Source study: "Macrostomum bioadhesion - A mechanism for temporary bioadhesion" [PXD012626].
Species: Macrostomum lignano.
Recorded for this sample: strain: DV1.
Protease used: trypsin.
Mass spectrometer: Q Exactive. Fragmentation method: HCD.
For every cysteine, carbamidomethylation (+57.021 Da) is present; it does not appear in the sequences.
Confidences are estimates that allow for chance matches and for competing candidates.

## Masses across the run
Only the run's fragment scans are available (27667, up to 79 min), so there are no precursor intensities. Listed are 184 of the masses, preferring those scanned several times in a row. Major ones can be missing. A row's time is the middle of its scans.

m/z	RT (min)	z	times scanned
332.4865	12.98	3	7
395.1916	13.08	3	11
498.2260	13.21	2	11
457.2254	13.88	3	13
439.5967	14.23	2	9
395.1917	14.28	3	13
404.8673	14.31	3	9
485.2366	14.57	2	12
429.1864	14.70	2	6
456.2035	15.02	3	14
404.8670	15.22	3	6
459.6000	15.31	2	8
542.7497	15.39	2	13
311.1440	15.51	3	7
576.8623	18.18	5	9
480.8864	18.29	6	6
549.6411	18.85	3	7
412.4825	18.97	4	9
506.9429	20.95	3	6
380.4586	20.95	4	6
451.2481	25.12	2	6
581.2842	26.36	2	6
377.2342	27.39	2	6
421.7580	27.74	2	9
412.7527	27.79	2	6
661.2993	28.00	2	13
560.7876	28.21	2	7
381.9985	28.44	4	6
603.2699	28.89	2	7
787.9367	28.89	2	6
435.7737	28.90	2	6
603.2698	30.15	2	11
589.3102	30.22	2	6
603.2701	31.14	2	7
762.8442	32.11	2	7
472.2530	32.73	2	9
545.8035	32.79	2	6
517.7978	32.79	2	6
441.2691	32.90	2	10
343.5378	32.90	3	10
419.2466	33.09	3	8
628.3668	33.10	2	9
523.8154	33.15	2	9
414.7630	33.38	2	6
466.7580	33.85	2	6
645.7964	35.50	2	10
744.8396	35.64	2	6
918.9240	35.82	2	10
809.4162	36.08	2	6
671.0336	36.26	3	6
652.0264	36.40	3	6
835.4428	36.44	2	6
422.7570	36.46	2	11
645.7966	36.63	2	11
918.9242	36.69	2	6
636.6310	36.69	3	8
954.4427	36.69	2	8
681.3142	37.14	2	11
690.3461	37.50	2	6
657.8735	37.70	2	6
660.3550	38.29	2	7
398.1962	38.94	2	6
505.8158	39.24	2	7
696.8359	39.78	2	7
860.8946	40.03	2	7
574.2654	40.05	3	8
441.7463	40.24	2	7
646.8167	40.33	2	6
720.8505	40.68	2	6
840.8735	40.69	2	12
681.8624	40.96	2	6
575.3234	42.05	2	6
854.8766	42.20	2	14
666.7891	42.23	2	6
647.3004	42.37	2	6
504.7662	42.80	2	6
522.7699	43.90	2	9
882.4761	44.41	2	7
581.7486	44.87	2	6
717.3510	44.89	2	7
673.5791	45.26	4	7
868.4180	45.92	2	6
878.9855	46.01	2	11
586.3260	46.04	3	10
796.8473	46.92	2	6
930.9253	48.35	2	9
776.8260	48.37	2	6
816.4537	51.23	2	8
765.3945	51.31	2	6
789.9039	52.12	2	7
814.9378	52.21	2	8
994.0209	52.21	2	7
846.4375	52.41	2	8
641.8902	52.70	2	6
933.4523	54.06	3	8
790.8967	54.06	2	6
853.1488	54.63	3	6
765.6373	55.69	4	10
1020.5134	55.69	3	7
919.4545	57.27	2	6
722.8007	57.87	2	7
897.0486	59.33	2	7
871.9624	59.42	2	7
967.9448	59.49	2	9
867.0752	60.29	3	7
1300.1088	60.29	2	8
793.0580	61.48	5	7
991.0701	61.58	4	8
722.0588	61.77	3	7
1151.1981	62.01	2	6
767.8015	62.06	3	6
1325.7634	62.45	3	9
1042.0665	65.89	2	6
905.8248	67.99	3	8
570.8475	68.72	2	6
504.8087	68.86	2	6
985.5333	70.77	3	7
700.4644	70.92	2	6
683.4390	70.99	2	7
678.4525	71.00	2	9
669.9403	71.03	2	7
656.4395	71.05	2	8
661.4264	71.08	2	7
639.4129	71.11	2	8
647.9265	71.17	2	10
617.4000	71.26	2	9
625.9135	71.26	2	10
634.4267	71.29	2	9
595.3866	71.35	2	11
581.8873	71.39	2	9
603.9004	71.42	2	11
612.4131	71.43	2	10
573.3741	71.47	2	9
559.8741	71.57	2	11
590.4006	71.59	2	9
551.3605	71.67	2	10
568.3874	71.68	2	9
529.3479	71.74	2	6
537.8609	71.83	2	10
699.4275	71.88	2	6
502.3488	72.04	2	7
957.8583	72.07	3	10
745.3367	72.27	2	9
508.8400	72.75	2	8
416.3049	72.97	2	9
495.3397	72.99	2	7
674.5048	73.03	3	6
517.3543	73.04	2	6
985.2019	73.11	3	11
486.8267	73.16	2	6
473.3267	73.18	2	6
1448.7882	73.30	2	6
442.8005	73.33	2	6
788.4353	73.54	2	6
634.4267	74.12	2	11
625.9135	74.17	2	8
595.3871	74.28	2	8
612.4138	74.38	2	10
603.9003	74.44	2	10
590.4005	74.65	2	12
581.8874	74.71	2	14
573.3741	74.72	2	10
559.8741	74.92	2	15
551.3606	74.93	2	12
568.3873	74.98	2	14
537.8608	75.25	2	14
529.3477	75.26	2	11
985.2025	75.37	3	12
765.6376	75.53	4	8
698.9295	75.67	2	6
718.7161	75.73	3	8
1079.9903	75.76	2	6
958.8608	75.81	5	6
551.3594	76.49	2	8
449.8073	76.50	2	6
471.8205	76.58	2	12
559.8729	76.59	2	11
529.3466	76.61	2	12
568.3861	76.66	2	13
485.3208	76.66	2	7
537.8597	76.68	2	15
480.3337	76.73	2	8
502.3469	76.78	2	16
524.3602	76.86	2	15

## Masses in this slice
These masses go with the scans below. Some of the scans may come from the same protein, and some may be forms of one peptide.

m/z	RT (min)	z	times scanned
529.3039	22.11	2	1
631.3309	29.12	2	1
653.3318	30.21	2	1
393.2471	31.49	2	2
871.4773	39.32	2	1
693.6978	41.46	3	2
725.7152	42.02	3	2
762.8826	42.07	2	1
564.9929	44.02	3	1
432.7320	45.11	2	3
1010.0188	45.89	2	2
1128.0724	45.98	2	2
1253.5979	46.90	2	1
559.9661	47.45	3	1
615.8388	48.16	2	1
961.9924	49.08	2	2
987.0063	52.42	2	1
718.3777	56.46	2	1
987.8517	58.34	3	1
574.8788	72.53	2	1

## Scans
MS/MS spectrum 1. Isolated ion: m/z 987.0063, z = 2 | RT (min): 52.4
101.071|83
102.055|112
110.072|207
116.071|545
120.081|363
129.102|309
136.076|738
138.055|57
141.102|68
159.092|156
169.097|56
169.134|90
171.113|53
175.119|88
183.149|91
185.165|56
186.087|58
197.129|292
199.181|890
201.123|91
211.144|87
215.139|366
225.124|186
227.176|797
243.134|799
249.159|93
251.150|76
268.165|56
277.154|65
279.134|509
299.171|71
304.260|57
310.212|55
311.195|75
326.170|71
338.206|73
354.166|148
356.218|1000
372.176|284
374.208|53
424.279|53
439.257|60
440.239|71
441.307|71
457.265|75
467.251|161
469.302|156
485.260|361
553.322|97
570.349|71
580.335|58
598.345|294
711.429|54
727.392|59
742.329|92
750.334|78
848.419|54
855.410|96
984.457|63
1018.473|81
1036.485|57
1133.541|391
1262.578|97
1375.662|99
Likeliest peptide: LLELEIEPGMRDGQIYP (very high, 99%)
Peak annotations: 101.071 Q immonium, 102.055 E immonium, 116.071 y1, 136.076 Y immonium, 186.087 int. GQ, 199.181 a2, 215.139 int. LE-CO, 225.124 int. LE-H2O, 227.176 b2, 243.134 int. LE, 249.159 int. IY-CO, 277.154 int. IY, 279.134 y2, 299.171 int. GQI, 338.206 b3-H2O, 354.166 int. ELE-H2O, 356.218 b3, 372.176 int. ELE, 374.208 y3-H2O, 441.307 a4, 469.302 b4, 485.260 int. LELE, 570.349 a5, 580.335 b5-H2O, 598.345 b5, 711.429 b6, 848.419 y7, 1018.473 y9-H2O, 1036.485 y9, 1133.541 y10, 1262.578 y11, 1375.662 y12

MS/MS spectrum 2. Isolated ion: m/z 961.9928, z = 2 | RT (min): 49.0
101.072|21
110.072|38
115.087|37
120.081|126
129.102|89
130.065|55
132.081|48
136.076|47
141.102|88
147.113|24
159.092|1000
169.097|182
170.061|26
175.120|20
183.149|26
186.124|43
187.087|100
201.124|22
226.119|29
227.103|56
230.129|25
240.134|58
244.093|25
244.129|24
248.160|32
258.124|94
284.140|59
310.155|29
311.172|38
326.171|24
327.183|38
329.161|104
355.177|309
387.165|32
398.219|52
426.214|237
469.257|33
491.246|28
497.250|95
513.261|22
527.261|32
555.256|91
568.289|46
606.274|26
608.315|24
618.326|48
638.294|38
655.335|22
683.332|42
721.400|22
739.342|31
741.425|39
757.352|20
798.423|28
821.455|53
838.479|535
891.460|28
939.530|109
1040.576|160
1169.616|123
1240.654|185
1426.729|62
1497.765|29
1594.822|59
Likeliest peptide: AAWPAWAETTPPARGEIV (very high, 99%)
Peak annotations: 115.087 a2, 141.102 int. PA-CO, 159.092 W immonium, 169.097 int. PA, 230.129 int. AW-CO, 258.124 int. AW, 284.140 int. WP, 329.161 b3, 355.177 int. AWP, 387.165 int. WAE, 398.219 a4, 426.214 b4, 469.257 a5, 497.250 b5, 555.256 int. PAWAE, 608.315 int. PPARGE, 655.335 a6, 683.332 b6, 741.425 y7, 821.455 y8-NH3, 838.479 y8, 939.530 y9, 1040.576 y10, 1169.616 y11, 1240.654 y12, 1426.729 y13, 1497.765 y14, 1594.822 y15

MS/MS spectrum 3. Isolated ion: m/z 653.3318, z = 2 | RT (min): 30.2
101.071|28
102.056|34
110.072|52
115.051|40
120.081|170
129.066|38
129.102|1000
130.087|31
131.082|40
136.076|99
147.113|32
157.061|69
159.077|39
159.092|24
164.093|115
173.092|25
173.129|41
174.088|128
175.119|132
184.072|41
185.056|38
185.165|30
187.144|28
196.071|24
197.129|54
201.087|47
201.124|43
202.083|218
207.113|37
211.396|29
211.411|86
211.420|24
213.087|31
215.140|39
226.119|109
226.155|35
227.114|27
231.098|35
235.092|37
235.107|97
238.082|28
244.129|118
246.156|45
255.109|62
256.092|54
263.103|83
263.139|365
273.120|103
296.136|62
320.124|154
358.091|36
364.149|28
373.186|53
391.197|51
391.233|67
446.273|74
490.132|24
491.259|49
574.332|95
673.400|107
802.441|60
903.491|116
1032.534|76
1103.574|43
Likeliest peptide: NSAETEVQSLAR as its M+1 isotope (high, 90%)
Peak annotations: 101.071 Q immonium, 102.056 E immonium, 174.088 a2, 175.119 y1, 184.072 b2-H2O, 185.056 b2-NH3, 202.083 b2, 246.156 y2, 255.109 b3-H2O, 256.092 b3-NH3, 273.120 b3, 446.273 y4, 574.332 y5, 673.400 y6, 802.441 y7, 903.491 y8, 1032.534 y9, 1103.574 y10

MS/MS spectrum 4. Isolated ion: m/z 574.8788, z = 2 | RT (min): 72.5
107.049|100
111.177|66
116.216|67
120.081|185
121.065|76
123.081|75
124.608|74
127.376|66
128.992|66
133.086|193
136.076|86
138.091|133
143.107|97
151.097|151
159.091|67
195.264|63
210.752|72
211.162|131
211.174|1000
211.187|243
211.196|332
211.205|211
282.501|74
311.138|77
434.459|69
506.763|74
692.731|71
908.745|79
Likeliest peptide: no peptide assigned

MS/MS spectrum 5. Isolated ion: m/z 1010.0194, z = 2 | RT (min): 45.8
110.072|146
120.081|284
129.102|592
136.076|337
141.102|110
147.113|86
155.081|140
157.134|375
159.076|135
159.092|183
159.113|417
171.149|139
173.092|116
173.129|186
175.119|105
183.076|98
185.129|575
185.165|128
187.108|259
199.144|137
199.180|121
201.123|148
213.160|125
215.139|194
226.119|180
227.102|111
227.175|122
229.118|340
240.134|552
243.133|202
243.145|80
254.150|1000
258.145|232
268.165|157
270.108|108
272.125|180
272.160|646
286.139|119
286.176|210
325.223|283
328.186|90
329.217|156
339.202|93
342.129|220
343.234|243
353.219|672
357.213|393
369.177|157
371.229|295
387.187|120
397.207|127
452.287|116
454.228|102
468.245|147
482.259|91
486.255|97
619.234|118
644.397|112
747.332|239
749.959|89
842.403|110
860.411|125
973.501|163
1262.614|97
Likeliest peptide: IASVVEGTPEDYNKLIEAA (high, 85%) / other (very low, 15%)
Peak annotations: 136.076 Y immonium, 157.134 a2, 185.129 b2, 240.134 int. ASV-H2O, 254.150 b3-H2O, 258.145 int. ASV, 268.165 int. SVV-H2O, 272.125 y3-H2O, 272.160 b3, 286.139 int. VEG, 286.176 int. SVV, 328.186 int. VVE, 342.129 int. PED, 343.234 a4, 353.219 b4-H2O, 357.213 int. ASVV, 371.229 b4, 387.187 int. VEGT, 452.287 b5-H2O, 619.234 int. PEDYN, 644.397 y6, 747.332 int. PEDYNK

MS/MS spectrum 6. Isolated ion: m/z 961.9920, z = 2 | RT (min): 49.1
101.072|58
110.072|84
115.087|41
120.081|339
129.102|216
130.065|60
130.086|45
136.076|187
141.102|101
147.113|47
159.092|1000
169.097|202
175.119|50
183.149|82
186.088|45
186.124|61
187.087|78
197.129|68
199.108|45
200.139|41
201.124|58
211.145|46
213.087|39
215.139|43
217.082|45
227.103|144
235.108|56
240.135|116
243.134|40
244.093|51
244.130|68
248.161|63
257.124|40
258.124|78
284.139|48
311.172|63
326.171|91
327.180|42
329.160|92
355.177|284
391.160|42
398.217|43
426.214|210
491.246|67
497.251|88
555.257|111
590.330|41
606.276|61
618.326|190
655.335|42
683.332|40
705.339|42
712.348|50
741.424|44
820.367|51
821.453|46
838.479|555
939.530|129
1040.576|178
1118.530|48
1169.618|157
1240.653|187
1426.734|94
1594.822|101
The same precursor as scan 2 and at about the same time. Recurring here: that scan's y7, y8, y9, y10, y11, y12, y13 and y15.
Likeliest peptide: AAWPAWAETTPPARGEIV (very high, 99%)
Peak annotations: 115.087 a2, 141.102 int. PA-CO, 159.092 W immonium, 169.097 int. PA, 199.108 int. TP, 215.139 int. EI-CO, 243.134 int. EI, 258.124 int. AW, 284.139 int. WP, 329.160 b3, 355.177 int. AWP, 398.217 a4, 426.214 b4, 497.251 b5, 555.257 int. PAWAE, 655.335 a6, 683.332 b6, 741.424 y7, 821.453 y8-NH3, 838.479 y8, 939.530 y9, 1040.576 y10, 1169.618 y11, 1240.653 y12, 1426.734 y13, 1594.822 y15

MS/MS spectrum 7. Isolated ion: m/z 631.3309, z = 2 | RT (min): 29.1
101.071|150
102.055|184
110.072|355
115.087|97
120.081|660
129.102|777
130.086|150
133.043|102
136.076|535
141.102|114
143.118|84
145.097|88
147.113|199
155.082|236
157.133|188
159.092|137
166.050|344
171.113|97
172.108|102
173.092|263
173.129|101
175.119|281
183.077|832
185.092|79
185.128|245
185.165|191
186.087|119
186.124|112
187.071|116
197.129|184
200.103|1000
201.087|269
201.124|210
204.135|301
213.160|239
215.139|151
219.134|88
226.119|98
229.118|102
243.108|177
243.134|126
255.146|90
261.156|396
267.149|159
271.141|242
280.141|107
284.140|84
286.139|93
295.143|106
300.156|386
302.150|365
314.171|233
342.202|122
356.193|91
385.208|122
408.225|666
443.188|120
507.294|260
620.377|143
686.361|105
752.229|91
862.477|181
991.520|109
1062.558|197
Likeliest peptide: AQAEGGQIVFGGK (very high, 99%)
Peak annotations: 101.071 Q immonium, 102.055 E immonium, 120.081 F immonium, 129.102 y1-H2O, 130.086 y1-NH3, 147.113 y1, 172.108 a2, 183.077 b2-NH3, 186.124 y2-H2O, 200.103 b2, 204.135 y2, 243.108 int. GGQ, 261.156 y3, 271.141 b3, 356.193 int. GGQI, 408.225 y4, 507.294 y5, 620.377 y6, 862.477 y9, 991.520 y10, 1062.558 y11

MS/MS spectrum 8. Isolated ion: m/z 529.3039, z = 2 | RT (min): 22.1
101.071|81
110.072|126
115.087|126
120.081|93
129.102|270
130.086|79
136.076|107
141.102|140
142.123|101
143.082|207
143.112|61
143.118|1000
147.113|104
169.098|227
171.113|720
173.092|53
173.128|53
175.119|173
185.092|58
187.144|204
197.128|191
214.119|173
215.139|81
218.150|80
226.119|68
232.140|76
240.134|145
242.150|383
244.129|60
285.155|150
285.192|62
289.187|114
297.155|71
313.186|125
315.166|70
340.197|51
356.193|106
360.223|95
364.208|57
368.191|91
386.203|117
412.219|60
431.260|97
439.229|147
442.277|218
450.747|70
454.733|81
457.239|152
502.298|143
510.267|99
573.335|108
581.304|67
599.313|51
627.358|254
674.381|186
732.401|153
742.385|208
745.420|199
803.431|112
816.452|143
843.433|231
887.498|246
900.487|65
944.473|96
Likeliest peptide: AVAAATAAAAAAK (very high, 99%)
Peak annotations: 115.087 int. AA-CO, 129.102 y1-H2O, 130.086 y1-NH3, 143.082 int. AA, 143.118 a2, 147.113 y1, 171.113 b2, 173.092 int. AT, 214.119 int. AAA, 218.150 y2, 226.119 int. AAT-H2O, 242.150 b3, 244.129 int. AAT, 285.155 int. AAAA, 285.192 a4, 289.187 y3, 313.186 b4, 315.166 int. AAAT, 360.223 y4, 364.208 y9-H2O^2, 431.260 y5, 502.298 y6, 573.335 y7, 674.381 y8, 745.420 y9, 816.452 y10, 887.498 y11

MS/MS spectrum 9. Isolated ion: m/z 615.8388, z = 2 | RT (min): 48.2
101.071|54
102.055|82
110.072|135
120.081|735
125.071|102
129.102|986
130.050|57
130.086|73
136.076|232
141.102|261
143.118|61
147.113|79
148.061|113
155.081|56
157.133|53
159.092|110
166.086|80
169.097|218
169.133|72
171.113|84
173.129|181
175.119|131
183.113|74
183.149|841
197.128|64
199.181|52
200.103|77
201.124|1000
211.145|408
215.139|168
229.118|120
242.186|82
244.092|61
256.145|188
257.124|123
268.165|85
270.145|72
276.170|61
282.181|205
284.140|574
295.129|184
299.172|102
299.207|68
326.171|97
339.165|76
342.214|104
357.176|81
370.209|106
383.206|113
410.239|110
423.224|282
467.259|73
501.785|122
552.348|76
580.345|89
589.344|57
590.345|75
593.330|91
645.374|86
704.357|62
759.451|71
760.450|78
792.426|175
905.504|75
Likeliest peptide: DLPLAQGIKFE (very high, 99%)
Peak annotations: 101.071 Q immonium, 102.055 E immonium, 120.081 F immonium, 130.050 y1-H2O, 148.061 y1, 201.124 a2, 229.118 b2, 257.124 int. AQG, 282.181 int. PLA, 295.129 y2, 299.172 int. QGI, 299.207 int. GIK, 326.171 b3, 370.209 int. LAQG, 410.239 int. PLAQ, 423.224 y3, 467.259 int. PLAQG, 501.785 y9^2, 580.345 int. PLAQGI, 593.330 y5, 704.357 y6-NH3, 792.426 y7, 905.504 y8

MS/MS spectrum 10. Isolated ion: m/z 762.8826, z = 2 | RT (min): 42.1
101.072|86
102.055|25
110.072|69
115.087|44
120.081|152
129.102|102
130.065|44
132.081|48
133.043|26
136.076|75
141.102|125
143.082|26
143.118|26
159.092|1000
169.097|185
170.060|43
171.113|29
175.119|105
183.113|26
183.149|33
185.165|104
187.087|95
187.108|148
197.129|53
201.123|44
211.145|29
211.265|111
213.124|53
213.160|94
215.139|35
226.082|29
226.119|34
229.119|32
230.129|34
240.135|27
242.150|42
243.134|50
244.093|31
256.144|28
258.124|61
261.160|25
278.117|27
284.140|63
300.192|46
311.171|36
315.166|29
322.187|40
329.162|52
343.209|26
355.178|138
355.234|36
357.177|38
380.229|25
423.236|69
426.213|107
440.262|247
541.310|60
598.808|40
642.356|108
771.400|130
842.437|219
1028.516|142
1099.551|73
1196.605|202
Relative to scan 6, this peptide measures about 398.22 Da lighter. Recurring here: scan 6's b3 and b4. Shifted by that mass: scan 6's y7 to 343.209 (y3 here), y8 to 440.262 (y4 here), y9 to 541.310 (y5 here), y10 to 642.356 (y6 here), y11 to 771.400 (y7 here).
Likeliest peptide: AAWPAWAETTPPAR (very high, 99%)
Peak annotations: 102.055 E immonium, 115.087 a2, 141.102 int. PA-CO, 143.082 b2, 159.092 W immonium, 169.097 int. PA, 175.119 y1, 230.129 int. AW-CO, 256.144 int. WP-CO, 258.124 int. AW, 284.140 int. WP, 329.162 b3, 343.209 y3, 355.178 int. AWP, 423.236 y4-NH3, 426.213 b4, 440.262 y4, 541.310 y5, 598.808 y11^2, 642.356 y6, 771.400 y7, 842.437 y8, 1028.516 y9, 1099.551 y10, 1196.605 y11

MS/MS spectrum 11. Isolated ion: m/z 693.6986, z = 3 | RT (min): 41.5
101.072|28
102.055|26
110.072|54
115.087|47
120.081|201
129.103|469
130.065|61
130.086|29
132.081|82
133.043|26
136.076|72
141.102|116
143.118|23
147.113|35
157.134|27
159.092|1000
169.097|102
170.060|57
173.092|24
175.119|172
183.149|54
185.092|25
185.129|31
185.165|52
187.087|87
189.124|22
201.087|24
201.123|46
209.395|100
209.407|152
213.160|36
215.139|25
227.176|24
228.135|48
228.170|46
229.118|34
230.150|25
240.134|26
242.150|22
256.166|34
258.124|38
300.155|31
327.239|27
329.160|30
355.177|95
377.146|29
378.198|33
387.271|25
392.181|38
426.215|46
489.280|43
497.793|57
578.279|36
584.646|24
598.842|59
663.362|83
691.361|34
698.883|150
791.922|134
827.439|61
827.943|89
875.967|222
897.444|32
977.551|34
Compared with scan 10, the neutral mass is about 554.32 Da heavier. Recurring here: that scan's b3, b4 and y1. Shifted by that mass, divided by the ion's charge: that scan's y11^2 to 875.967 (y16^2 here).
Likeliest peptide: AAWPAWAETTPPARGEIVR (very high, 99%)
Peak annotations: 102.055 E immonium, 115.087 a2, 141.102 int. PA-CO, 159.092 W immonium, 169.097 int. PA, 173.092 int. AE-CO, 175.119 y1, 185.165 int. IV-CO, 201.087 int. AE, 213.160 int. IV, 258.124 int. AW, 300.155 int. TTP, 329.160 b3, 355.177 int. AWP, 387.271 y3, 426.215 b4, 489.280 y9-NH3^2, 497.793 y9^2, 598.842 y11^2, 663.362 y12^2, 698.883 y13^2, 791.922 y14^2, 827.439 y15^2, 827.943 y15^2+i, 875.967 y16^2, 977.551 y9-NH3

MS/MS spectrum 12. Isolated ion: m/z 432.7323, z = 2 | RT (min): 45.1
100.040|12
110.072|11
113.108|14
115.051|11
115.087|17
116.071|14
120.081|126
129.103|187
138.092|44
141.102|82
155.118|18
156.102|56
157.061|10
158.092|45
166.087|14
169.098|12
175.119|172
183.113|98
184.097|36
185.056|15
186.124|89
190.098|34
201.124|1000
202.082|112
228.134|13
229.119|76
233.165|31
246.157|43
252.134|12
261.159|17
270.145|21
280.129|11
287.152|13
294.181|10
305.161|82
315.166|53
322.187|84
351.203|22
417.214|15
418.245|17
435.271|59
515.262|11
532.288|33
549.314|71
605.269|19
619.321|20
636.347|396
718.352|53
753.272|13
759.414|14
Likeliest peptide: DLSNLFR (high, 85%) / other (very low, 15%)
Peak annotations: 120.081 F immonium, 158.092 y1-NH3, 175.119 y1, 201.124 a2, 202.082 int. SN, 228.134 int. NL, 229.119 b2, 233.165 int. LF-CO, 261.159 int. LF, 305.161 y2-NH3, 315.166 int. LSN, 322.187 y2, 418.245 y3-NH3, 435.271 y3, 532.288 y4-NH3, 549.314 y4, 619.321 y5-NH3, 636.347 y5

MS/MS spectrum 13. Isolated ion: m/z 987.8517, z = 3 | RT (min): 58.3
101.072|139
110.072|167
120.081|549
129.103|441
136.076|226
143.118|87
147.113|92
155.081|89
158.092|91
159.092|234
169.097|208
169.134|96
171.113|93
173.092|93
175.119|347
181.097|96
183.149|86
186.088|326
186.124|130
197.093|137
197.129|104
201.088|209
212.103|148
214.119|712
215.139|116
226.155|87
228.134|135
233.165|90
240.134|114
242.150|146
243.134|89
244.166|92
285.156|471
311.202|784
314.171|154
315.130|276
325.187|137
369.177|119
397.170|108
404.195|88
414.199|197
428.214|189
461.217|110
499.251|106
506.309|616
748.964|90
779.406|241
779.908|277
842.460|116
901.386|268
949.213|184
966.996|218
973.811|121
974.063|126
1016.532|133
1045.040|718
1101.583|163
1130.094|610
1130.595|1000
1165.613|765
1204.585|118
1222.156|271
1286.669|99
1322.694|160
Likeliest peptide: no peptide assigned

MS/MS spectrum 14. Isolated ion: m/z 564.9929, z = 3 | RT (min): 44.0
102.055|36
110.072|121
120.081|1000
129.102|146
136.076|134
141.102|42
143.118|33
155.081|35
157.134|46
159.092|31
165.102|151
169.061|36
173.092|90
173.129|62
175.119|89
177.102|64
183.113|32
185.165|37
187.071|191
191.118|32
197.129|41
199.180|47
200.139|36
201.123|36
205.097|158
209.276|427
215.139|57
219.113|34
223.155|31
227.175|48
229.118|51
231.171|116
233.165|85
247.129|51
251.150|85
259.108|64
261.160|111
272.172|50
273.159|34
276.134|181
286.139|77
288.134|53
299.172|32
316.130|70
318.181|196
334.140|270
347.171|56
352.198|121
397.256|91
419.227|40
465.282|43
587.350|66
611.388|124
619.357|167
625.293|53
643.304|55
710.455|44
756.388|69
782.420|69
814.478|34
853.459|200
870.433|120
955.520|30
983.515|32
Likeliest peptide: ELRDELNLVTIHLK (high, 90%)
Peak annotations: 102.055 a1, 110.072 H immonium, 129.102 y1-H2O, 191.118 b3-H2O^2, 215.139 a2, 397.256 y3, 611.388 y5, 625.293 b5-H2O, 643.304 b5, 710.455 y6, 756.388 b6, 870.433 b7, 955.520 a8, 983.515 b8

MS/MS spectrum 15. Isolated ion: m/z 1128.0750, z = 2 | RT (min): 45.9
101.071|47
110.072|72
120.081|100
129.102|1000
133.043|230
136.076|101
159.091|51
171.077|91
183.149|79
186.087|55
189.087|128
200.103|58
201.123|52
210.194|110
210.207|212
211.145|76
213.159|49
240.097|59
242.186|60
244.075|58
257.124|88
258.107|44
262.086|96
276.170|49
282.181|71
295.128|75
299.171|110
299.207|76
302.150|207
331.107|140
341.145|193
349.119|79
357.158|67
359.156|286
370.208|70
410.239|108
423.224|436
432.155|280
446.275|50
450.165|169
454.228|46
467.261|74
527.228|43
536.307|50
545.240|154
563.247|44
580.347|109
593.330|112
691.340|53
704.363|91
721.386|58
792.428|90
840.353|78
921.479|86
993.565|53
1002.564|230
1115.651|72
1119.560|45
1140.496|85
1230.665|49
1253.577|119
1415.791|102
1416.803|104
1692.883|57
Relative to scan 9, this peptide measures about 1024.47 Da heavier. Shared peaks include that scan's y2, y3, y5 and y7. Moved by the same mass: that scan's b2 to 1253.577 (b11 here).
Likeliest peptide: STCTINYGKDLPLAQGIKFE (very high, 99%)
Peak annotations: 101.071 Q immonium, 120.081 F immonium, 133.043 C(cam) immonium, 136.076 Y immonium, 171.077 b2-H2O, 183.149 int. LP-CO, 186.087 int. QG, 189.087 b2, 200.103 int. AQ, 211.145 int. LP, 242.186 int. IK, 244.075 int. TC-H2O, 257.124 int. AQG, 262.086 int. TC, 276.170 int. KF, 282.181 int. PLA, 295.128 y2, 299.171 int. QGI, 299.207 int. GIK, 331.107 b3-H2O, 349.119 b3, 370.208 int. LAQG, 410.239 int. PLAQ, 423.224 y3, 432.155 b4-H2O, 446.275 int. GIKF, 450.165 b4, 467.261 int. PLAQG, 536.307 y4, 545.240 b5-H2O, 563.247 b5, 580.347 int. PLAQGI, 593.330 y5, 704.363 y6-NH3, 721.386 y6, 792.428 y7, 840.353 b7, 1002.564 y9, 1115.651 y10, 1119.560 precursor-NH3^2, 1140.496 b10, 1230.665 y11, 1253.577 b11, 1415.791 y13, 1416.803 y13+i, 1692.883 y15

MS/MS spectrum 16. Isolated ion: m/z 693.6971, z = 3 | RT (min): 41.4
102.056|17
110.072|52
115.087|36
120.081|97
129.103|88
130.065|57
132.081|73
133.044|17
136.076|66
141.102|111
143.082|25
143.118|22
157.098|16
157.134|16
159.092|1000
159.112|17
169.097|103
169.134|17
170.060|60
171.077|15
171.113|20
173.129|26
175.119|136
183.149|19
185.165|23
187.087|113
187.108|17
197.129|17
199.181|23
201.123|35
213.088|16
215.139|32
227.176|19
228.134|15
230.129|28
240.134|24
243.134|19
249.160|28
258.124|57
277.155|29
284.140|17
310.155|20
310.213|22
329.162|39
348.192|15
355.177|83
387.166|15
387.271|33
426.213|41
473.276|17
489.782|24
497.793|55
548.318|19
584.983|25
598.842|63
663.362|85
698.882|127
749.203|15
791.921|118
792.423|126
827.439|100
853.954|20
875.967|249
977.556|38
The same precursor as scan 11 and at about the same time. The peaks in common include scan 11's y3, y9^2, y11^2, y12^2, y13^2, y14^2, y15^2 and y16^2.
Likeliest peptide: AAWPAWAETTPPARGEIVR (very high, 99%)
Peak annotations: 102.056 E immonium, 115.087 a2, 141.102 int. PA-CO, 143.082 b2, 159.092 W immonium, 169.097 int. PA, 175.119 y1, 215.139 int. EI-CO, 230.129 int. AW-CO, 243.134 int. EI, 258.124 int. AW, 284.140 int. WP, 329.162 b3, 355.177 int. AWP, 387.166 int. WAE, 387.271 y3, 426.213 b4, 497.793 y9^2, 548.318 y10^2, 598.842 y11^2, 663.362 y12^2, 698.882 y13^2, 791.921 y14^2, 792.423 y14^2+i, 827.439 y15^2, 875.967 y16^2, 977.556 y9-NH3

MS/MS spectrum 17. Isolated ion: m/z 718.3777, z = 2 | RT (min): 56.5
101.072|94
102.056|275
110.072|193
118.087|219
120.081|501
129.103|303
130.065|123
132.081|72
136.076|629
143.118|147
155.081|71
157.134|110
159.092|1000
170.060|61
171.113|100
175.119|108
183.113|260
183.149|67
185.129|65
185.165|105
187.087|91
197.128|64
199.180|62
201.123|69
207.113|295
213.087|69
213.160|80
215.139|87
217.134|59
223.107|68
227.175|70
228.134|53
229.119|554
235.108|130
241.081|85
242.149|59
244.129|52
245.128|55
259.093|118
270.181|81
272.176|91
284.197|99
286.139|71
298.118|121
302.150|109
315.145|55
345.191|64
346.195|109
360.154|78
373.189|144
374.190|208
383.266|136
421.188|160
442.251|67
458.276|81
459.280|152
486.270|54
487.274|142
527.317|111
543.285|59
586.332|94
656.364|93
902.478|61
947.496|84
Likeliest peptide: YAWLKDLGLEEV (low, 60%) / other (low, 40%)
Peak annotations: 102.056 E immonium, 118.087 y1, 136.076 Y immonium, 159.092 W immonium, 207.113 a2, 229.119 y2-H2O, 235.108 b2, 284.197 int. LGL, 286.139 int. DLG, 421.188 b3, 902.478 y8, 947.496 b8

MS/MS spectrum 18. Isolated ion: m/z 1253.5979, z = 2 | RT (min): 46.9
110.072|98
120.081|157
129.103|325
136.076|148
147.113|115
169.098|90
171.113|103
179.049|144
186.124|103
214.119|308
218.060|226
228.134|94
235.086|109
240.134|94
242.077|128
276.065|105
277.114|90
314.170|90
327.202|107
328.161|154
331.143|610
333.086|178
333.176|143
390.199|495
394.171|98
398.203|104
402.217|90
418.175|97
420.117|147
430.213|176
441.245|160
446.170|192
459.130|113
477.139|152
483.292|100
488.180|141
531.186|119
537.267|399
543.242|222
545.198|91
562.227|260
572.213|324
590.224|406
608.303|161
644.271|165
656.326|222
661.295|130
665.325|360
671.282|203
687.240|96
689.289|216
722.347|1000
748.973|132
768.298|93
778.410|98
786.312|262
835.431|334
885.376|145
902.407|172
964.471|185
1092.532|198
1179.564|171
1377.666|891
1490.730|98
Likeliest peptide: GSDCGLVNVNIPTSGAEIGGAFGGEK (very high, 99%)
Peak annotations: 120.081 F immonium, 129.103 y1-H2O, 147.113 y1, 171.113 int. GL, 186.124 int. VN-CO, 214.119 int. VN, 218.060 int. CG, 228.134 int. NI, 242.077 b3-H2O, 276.065 int. DC, 314.170 int. AEI, 327.202 int. LVN, 328.161 int. NVN, 331.143 int. CGL, 333.086 int. DCG, 333.176 y3, 390.199 y4, 420.117 b4, 430.213 int. CGLV, 441.245 int. NVNI, 446.170 int. DCGL, 459.130 b5-H2O, 477.139 b5, 537.267 y5, 543.242 int. PTSGAE, 562.227 a6, 572.213 b6-H2O, 590.224 b6, 608.303 y6, 661.295 a7, 665.325 y7, 671.282 b7-H2O, 689.289 b7, 722.347 y8, 786.312 b8-NH3, 835.431 y9, 885.376 b9-NH3, 902.407 b9, 964.471 y10, 1092.532 y12, 1179.564 y13, 1377.666 y15

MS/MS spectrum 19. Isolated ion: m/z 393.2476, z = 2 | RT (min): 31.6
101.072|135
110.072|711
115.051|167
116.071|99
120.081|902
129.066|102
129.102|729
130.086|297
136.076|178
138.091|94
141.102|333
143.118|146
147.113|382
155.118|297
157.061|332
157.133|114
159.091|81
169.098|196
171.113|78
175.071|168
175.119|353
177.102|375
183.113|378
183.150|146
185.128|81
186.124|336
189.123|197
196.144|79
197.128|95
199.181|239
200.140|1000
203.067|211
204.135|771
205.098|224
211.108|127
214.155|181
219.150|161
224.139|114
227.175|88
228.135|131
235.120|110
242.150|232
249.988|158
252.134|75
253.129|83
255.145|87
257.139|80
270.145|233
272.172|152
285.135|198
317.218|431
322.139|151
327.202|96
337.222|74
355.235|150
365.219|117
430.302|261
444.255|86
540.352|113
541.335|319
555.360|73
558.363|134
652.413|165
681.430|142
Likeliest peptide: NLQLLGK (very high, 99%)
Peak annotations: 101.072 Q immonium, 129.102 y1-H2O, 130.086 y1-NH3, 147.113 y1, 186.124 y2-H2O, 200.140 a2, 204.135 y2, 211.108 b2-NH3, 228.135 b2, 317.218 y3, 355.235 int. LQL, 430.302 y4, 541.335 y5-NH3, 558.363 y5

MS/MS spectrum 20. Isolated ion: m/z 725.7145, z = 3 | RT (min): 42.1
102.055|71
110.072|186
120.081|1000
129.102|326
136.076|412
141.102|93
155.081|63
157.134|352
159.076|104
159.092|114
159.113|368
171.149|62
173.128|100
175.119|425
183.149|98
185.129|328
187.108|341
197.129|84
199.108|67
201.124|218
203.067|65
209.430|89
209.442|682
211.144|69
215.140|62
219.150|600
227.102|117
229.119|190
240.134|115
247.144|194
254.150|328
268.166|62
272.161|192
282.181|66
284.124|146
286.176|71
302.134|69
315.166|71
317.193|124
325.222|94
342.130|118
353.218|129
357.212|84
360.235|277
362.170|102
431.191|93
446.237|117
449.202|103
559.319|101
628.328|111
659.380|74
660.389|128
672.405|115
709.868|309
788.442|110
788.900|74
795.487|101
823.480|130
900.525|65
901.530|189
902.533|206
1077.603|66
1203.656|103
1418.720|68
Likeliest peptide: IASVVEGTPEDYNKLIEAAR (very high, 99%)
Peak annotations: 102.055 E immonium, 136.076 Y immonium, 157.134 a2, 175.119 y1, 185.129 b2, 254.150 b3-H2O, 268.166 int. SVV-H2O, 272.161 b3, 286.176 int. SVV, 317.193 y3, 342.130 int. PED, 353.218 b4-H2O, 357.212 int. ASVV, 446.237 y4, 559.319 y5, 672.405 y6, 709.868 y12^2, 788.900 y14^2, 1077.603 y9, 1418.720 y12
Likely interfering peptide: FVDSVLQAIDGKR [z=2] - 247.144 b2, 360.235 y3, 362.170 b3, 449.202 b4, 659.380 y6, 900.525 y8

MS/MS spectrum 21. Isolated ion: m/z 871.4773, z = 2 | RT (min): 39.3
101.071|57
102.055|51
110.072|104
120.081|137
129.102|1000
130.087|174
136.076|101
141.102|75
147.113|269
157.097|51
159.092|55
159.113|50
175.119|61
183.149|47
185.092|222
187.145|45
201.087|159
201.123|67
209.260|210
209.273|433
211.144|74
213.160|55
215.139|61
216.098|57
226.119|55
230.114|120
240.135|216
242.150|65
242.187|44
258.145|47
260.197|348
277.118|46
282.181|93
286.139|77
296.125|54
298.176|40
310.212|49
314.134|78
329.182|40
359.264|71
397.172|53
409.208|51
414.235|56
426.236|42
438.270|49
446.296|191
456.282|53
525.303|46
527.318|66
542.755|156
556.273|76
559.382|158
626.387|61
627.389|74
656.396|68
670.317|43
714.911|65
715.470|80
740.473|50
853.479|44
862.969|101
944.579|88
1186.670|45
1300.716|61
Likeliest peptide: (ac)-AAEKNNQTQGVLSVLK (very high, 99%)
Peak annotations: 101.071 Q immonium, 102.055 E immonium, 129.102 y1-H2O, 130.087 y1-NH3, 147.113 y1, 157.097 a2, 185.092 b2, 242.187 y2-H2O, 260.197 y2, 286.139 a3, 296.125 b3-H2O, 314.134 b3, 329.182 int. AEK, 359.264 y3, 446.296 y4, 542.755 b10^2, 556.273 b5, 559.382 y5, 670.317 b6, 714.911 y13^2, 715.470 y7, 862.969 precursor-NH3^2, 944.579 y9, 1186.670 y11, 1300.716 y12

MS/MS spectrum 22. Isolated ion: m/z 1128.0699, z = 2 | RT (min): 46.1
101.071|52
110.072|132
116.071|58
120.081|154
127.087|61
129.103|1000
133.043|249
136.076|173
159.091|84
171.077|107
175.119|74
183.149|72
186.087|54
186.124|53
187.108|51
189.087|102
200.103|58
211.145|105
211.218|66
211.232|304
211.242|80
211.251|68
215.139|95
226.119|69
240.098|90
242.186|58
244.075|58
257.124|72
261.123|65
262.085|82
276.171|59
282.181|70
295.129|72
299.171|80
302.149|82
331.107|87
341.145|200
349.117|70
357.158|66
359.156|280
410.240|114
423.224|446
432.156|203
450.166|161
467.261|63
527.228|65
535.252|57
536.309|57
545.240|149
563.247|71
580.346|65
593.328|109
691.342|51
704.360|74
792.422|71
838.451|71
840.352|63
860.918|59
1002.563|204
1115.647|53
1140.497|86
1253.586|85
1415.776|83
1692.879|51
The same precursor as scan 15 and at about the same time. The peaks in common include that scan's y3, y4, y5, y7, y9, y10, y13 and y15.
Likeliest peptide: STCTINYGKDLPLAQGIKFE (very high, 99%)
Peak annotations: 101.071 Q immonium, 120.081 F immonium, 133.043 C(cam) immonium, 136.076 Y immonium, 171.077 b2-H2O, 189.087 b2, 257.124 int. AQG, 282.181 int. PLA, 295.129 y2, 299.171 int. QGI, 331.107 b3-H2O, 349.117 b3, 410.240 int. PLAQ, 423.224 y3, 432.156 b4-H2O, 450.166 b4, 467.261 int. PLAQG, 535.252 a5, 536.309 y4, 545.240 b5-H2O, 563.247 b5, 580.346 int. PLAQGI, 593.328 y5, 704.360 y6-NH3, 792.422 y7, 840.352 b7, 1002.563 y9, 1115.647 y10, 1140.497 b10, 1253.586 b11, 1415.776 y13, 1692.879 y15

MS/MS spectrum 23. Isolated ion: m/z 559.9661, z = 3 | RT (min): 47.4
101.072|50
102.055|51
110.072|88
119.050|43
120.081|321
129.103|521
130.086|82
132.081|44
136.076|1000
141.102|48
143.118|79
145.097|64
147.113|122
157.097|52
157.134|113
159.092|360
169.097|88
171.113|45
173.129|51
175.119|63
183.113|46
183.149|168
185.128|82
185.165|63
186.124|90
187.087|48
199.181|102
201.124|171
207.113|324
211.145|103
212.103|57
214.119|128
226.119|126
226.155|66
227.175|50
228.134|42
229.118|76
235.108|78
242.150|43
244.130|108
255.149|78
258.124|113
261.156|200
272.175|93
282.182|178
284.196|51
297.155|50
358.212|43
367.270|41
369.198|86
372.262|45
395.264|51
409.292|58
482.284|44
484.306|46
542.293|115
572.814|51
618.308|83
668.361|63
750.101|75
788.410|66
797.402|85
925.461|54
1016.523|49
Likeliest peptide: YAWLKDLGLEEVNK (high, 95%)
Peak annotations: 102.055 E immonium, 129.103 y1-H2O, 130.086 y1-NH3, 136.076 Y immonium, 147.113 y1, 159.092 W immonium, 207.113 a2, 235.108 b2, 244.130 y2-NH3, 261.156 y2, 284.196 int. LGL, 572.814 y10^2, 618.308 y5, 788.410 y7, 1016.523 y9

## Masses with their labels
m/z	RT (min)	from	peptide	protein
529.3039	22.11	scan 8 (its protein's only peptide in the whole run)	AVAAATAAAAAAK	ATP-binding cassette sub-family F member 1 (A0A267GGP1) (rests on one peptide)
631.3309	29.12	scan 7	AQAEGGQIVFGGK	aldehyde dehydrogenase (NAD(+)) (A0A1I8GGD9)
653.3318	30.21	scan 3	NSAETEVQSLAR as its M+1 isotope	Uncharacterized protein (A0A267G2N0)
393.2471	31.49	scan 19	NLQLLGK	aldehyde dehydrogenase (NAD(+)) (A0A1I8GGD9)
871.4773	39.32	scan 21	(ac)-AAEKNNQTQGVLSVLK	Uncharacterized protein (A0A267G2N0)
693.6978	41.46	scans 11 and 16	AAWPAWAETTPPARGEIVR	aldehyde dehydrogenase (NAD(+)) (A0A1I8GGD9)
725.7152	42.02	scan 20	IASVVEGTPEDYNKLIEAAR	aldehyde dehydrogenase (NAD(+)) (A0A1I8GGD9)
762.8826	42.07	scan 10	AAWPAWAETTPPAR	aldehyde dehydrogenase (NAD(+)) (A0A1I8GGD9)
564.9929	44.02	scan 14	ELRDELNLVTIHLK	Uncharacterized protein (A0A267G2N0)
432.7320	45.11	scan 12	DLSNLFR	aldehyde dehydrogenase (NAD(+)) (A0A1I8GGD9)
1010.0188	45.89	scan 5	IASVVEGTPEDYNKLIEAA	aldehyde dehydrogenase (NAD(+)) (A0A1I8GGD9)
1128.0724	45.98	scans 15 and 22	STCTINYGKDLPLAQGIKFE	aldehyde dehydrogenase (NAD(+)) (A0A1I8GGD9)
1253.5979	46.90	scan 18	GSDCGLVNVNIPTSGAEIGGAFGGEK	aldehyde dehydrogenase (NAD(+)) (A0A1I8GGD9)
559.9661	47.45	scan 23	YAWLKDLGLEEVNK	aldehyde dehydrogenase (NAD(+)) (A0A1I8GGD9)
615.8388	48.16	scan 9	DLPLAQGIKFE	aldehyde dehydrogenase (NAD(+)) (A0A1I8GGD9)
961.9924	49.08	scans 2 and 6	AAWPAWAETTPPARGEIV	aldehyde dehydrogenase (NAD(+)) (A0A1I8GGD9)
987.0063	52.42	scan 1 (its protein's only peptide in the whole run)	LLELEIEPGMRDGQIYP	J domain-containing protein (A0A1I8IXU4) (rests on one peptide)
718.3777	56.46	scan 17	YAWLKDLGLEEV (uncertain)	aldehyde dehydrogenase (NAD(+)) (A0A1I8GGD9), if the peptide is right
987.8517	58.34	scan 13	unknown	-
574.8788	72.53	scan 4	unknown	-

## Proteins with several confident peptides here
- Scans 2, 5, 6, 7, 9, 10, 11, 12, 15, 16, 18, 19, 20, 22 and 23: 12 peptides of aldehyde dehydrogenase (NAD(+)) (A0A1I8GGD9). These scans cover residues 784-797, 823-861, 870-876, 1097-1109, 1176-1182, 1188-1213 and 1233-1252 of its 1252 residues. Scan 17 may belong here too.
- Scans 3, 14 and 21: 3 peptides of Uncharacterized protein (BOX15_Mlig008301g1, A0A267G2N0). These scans cover residues 2-17, 49-60 and 162-175 of its 254 residues.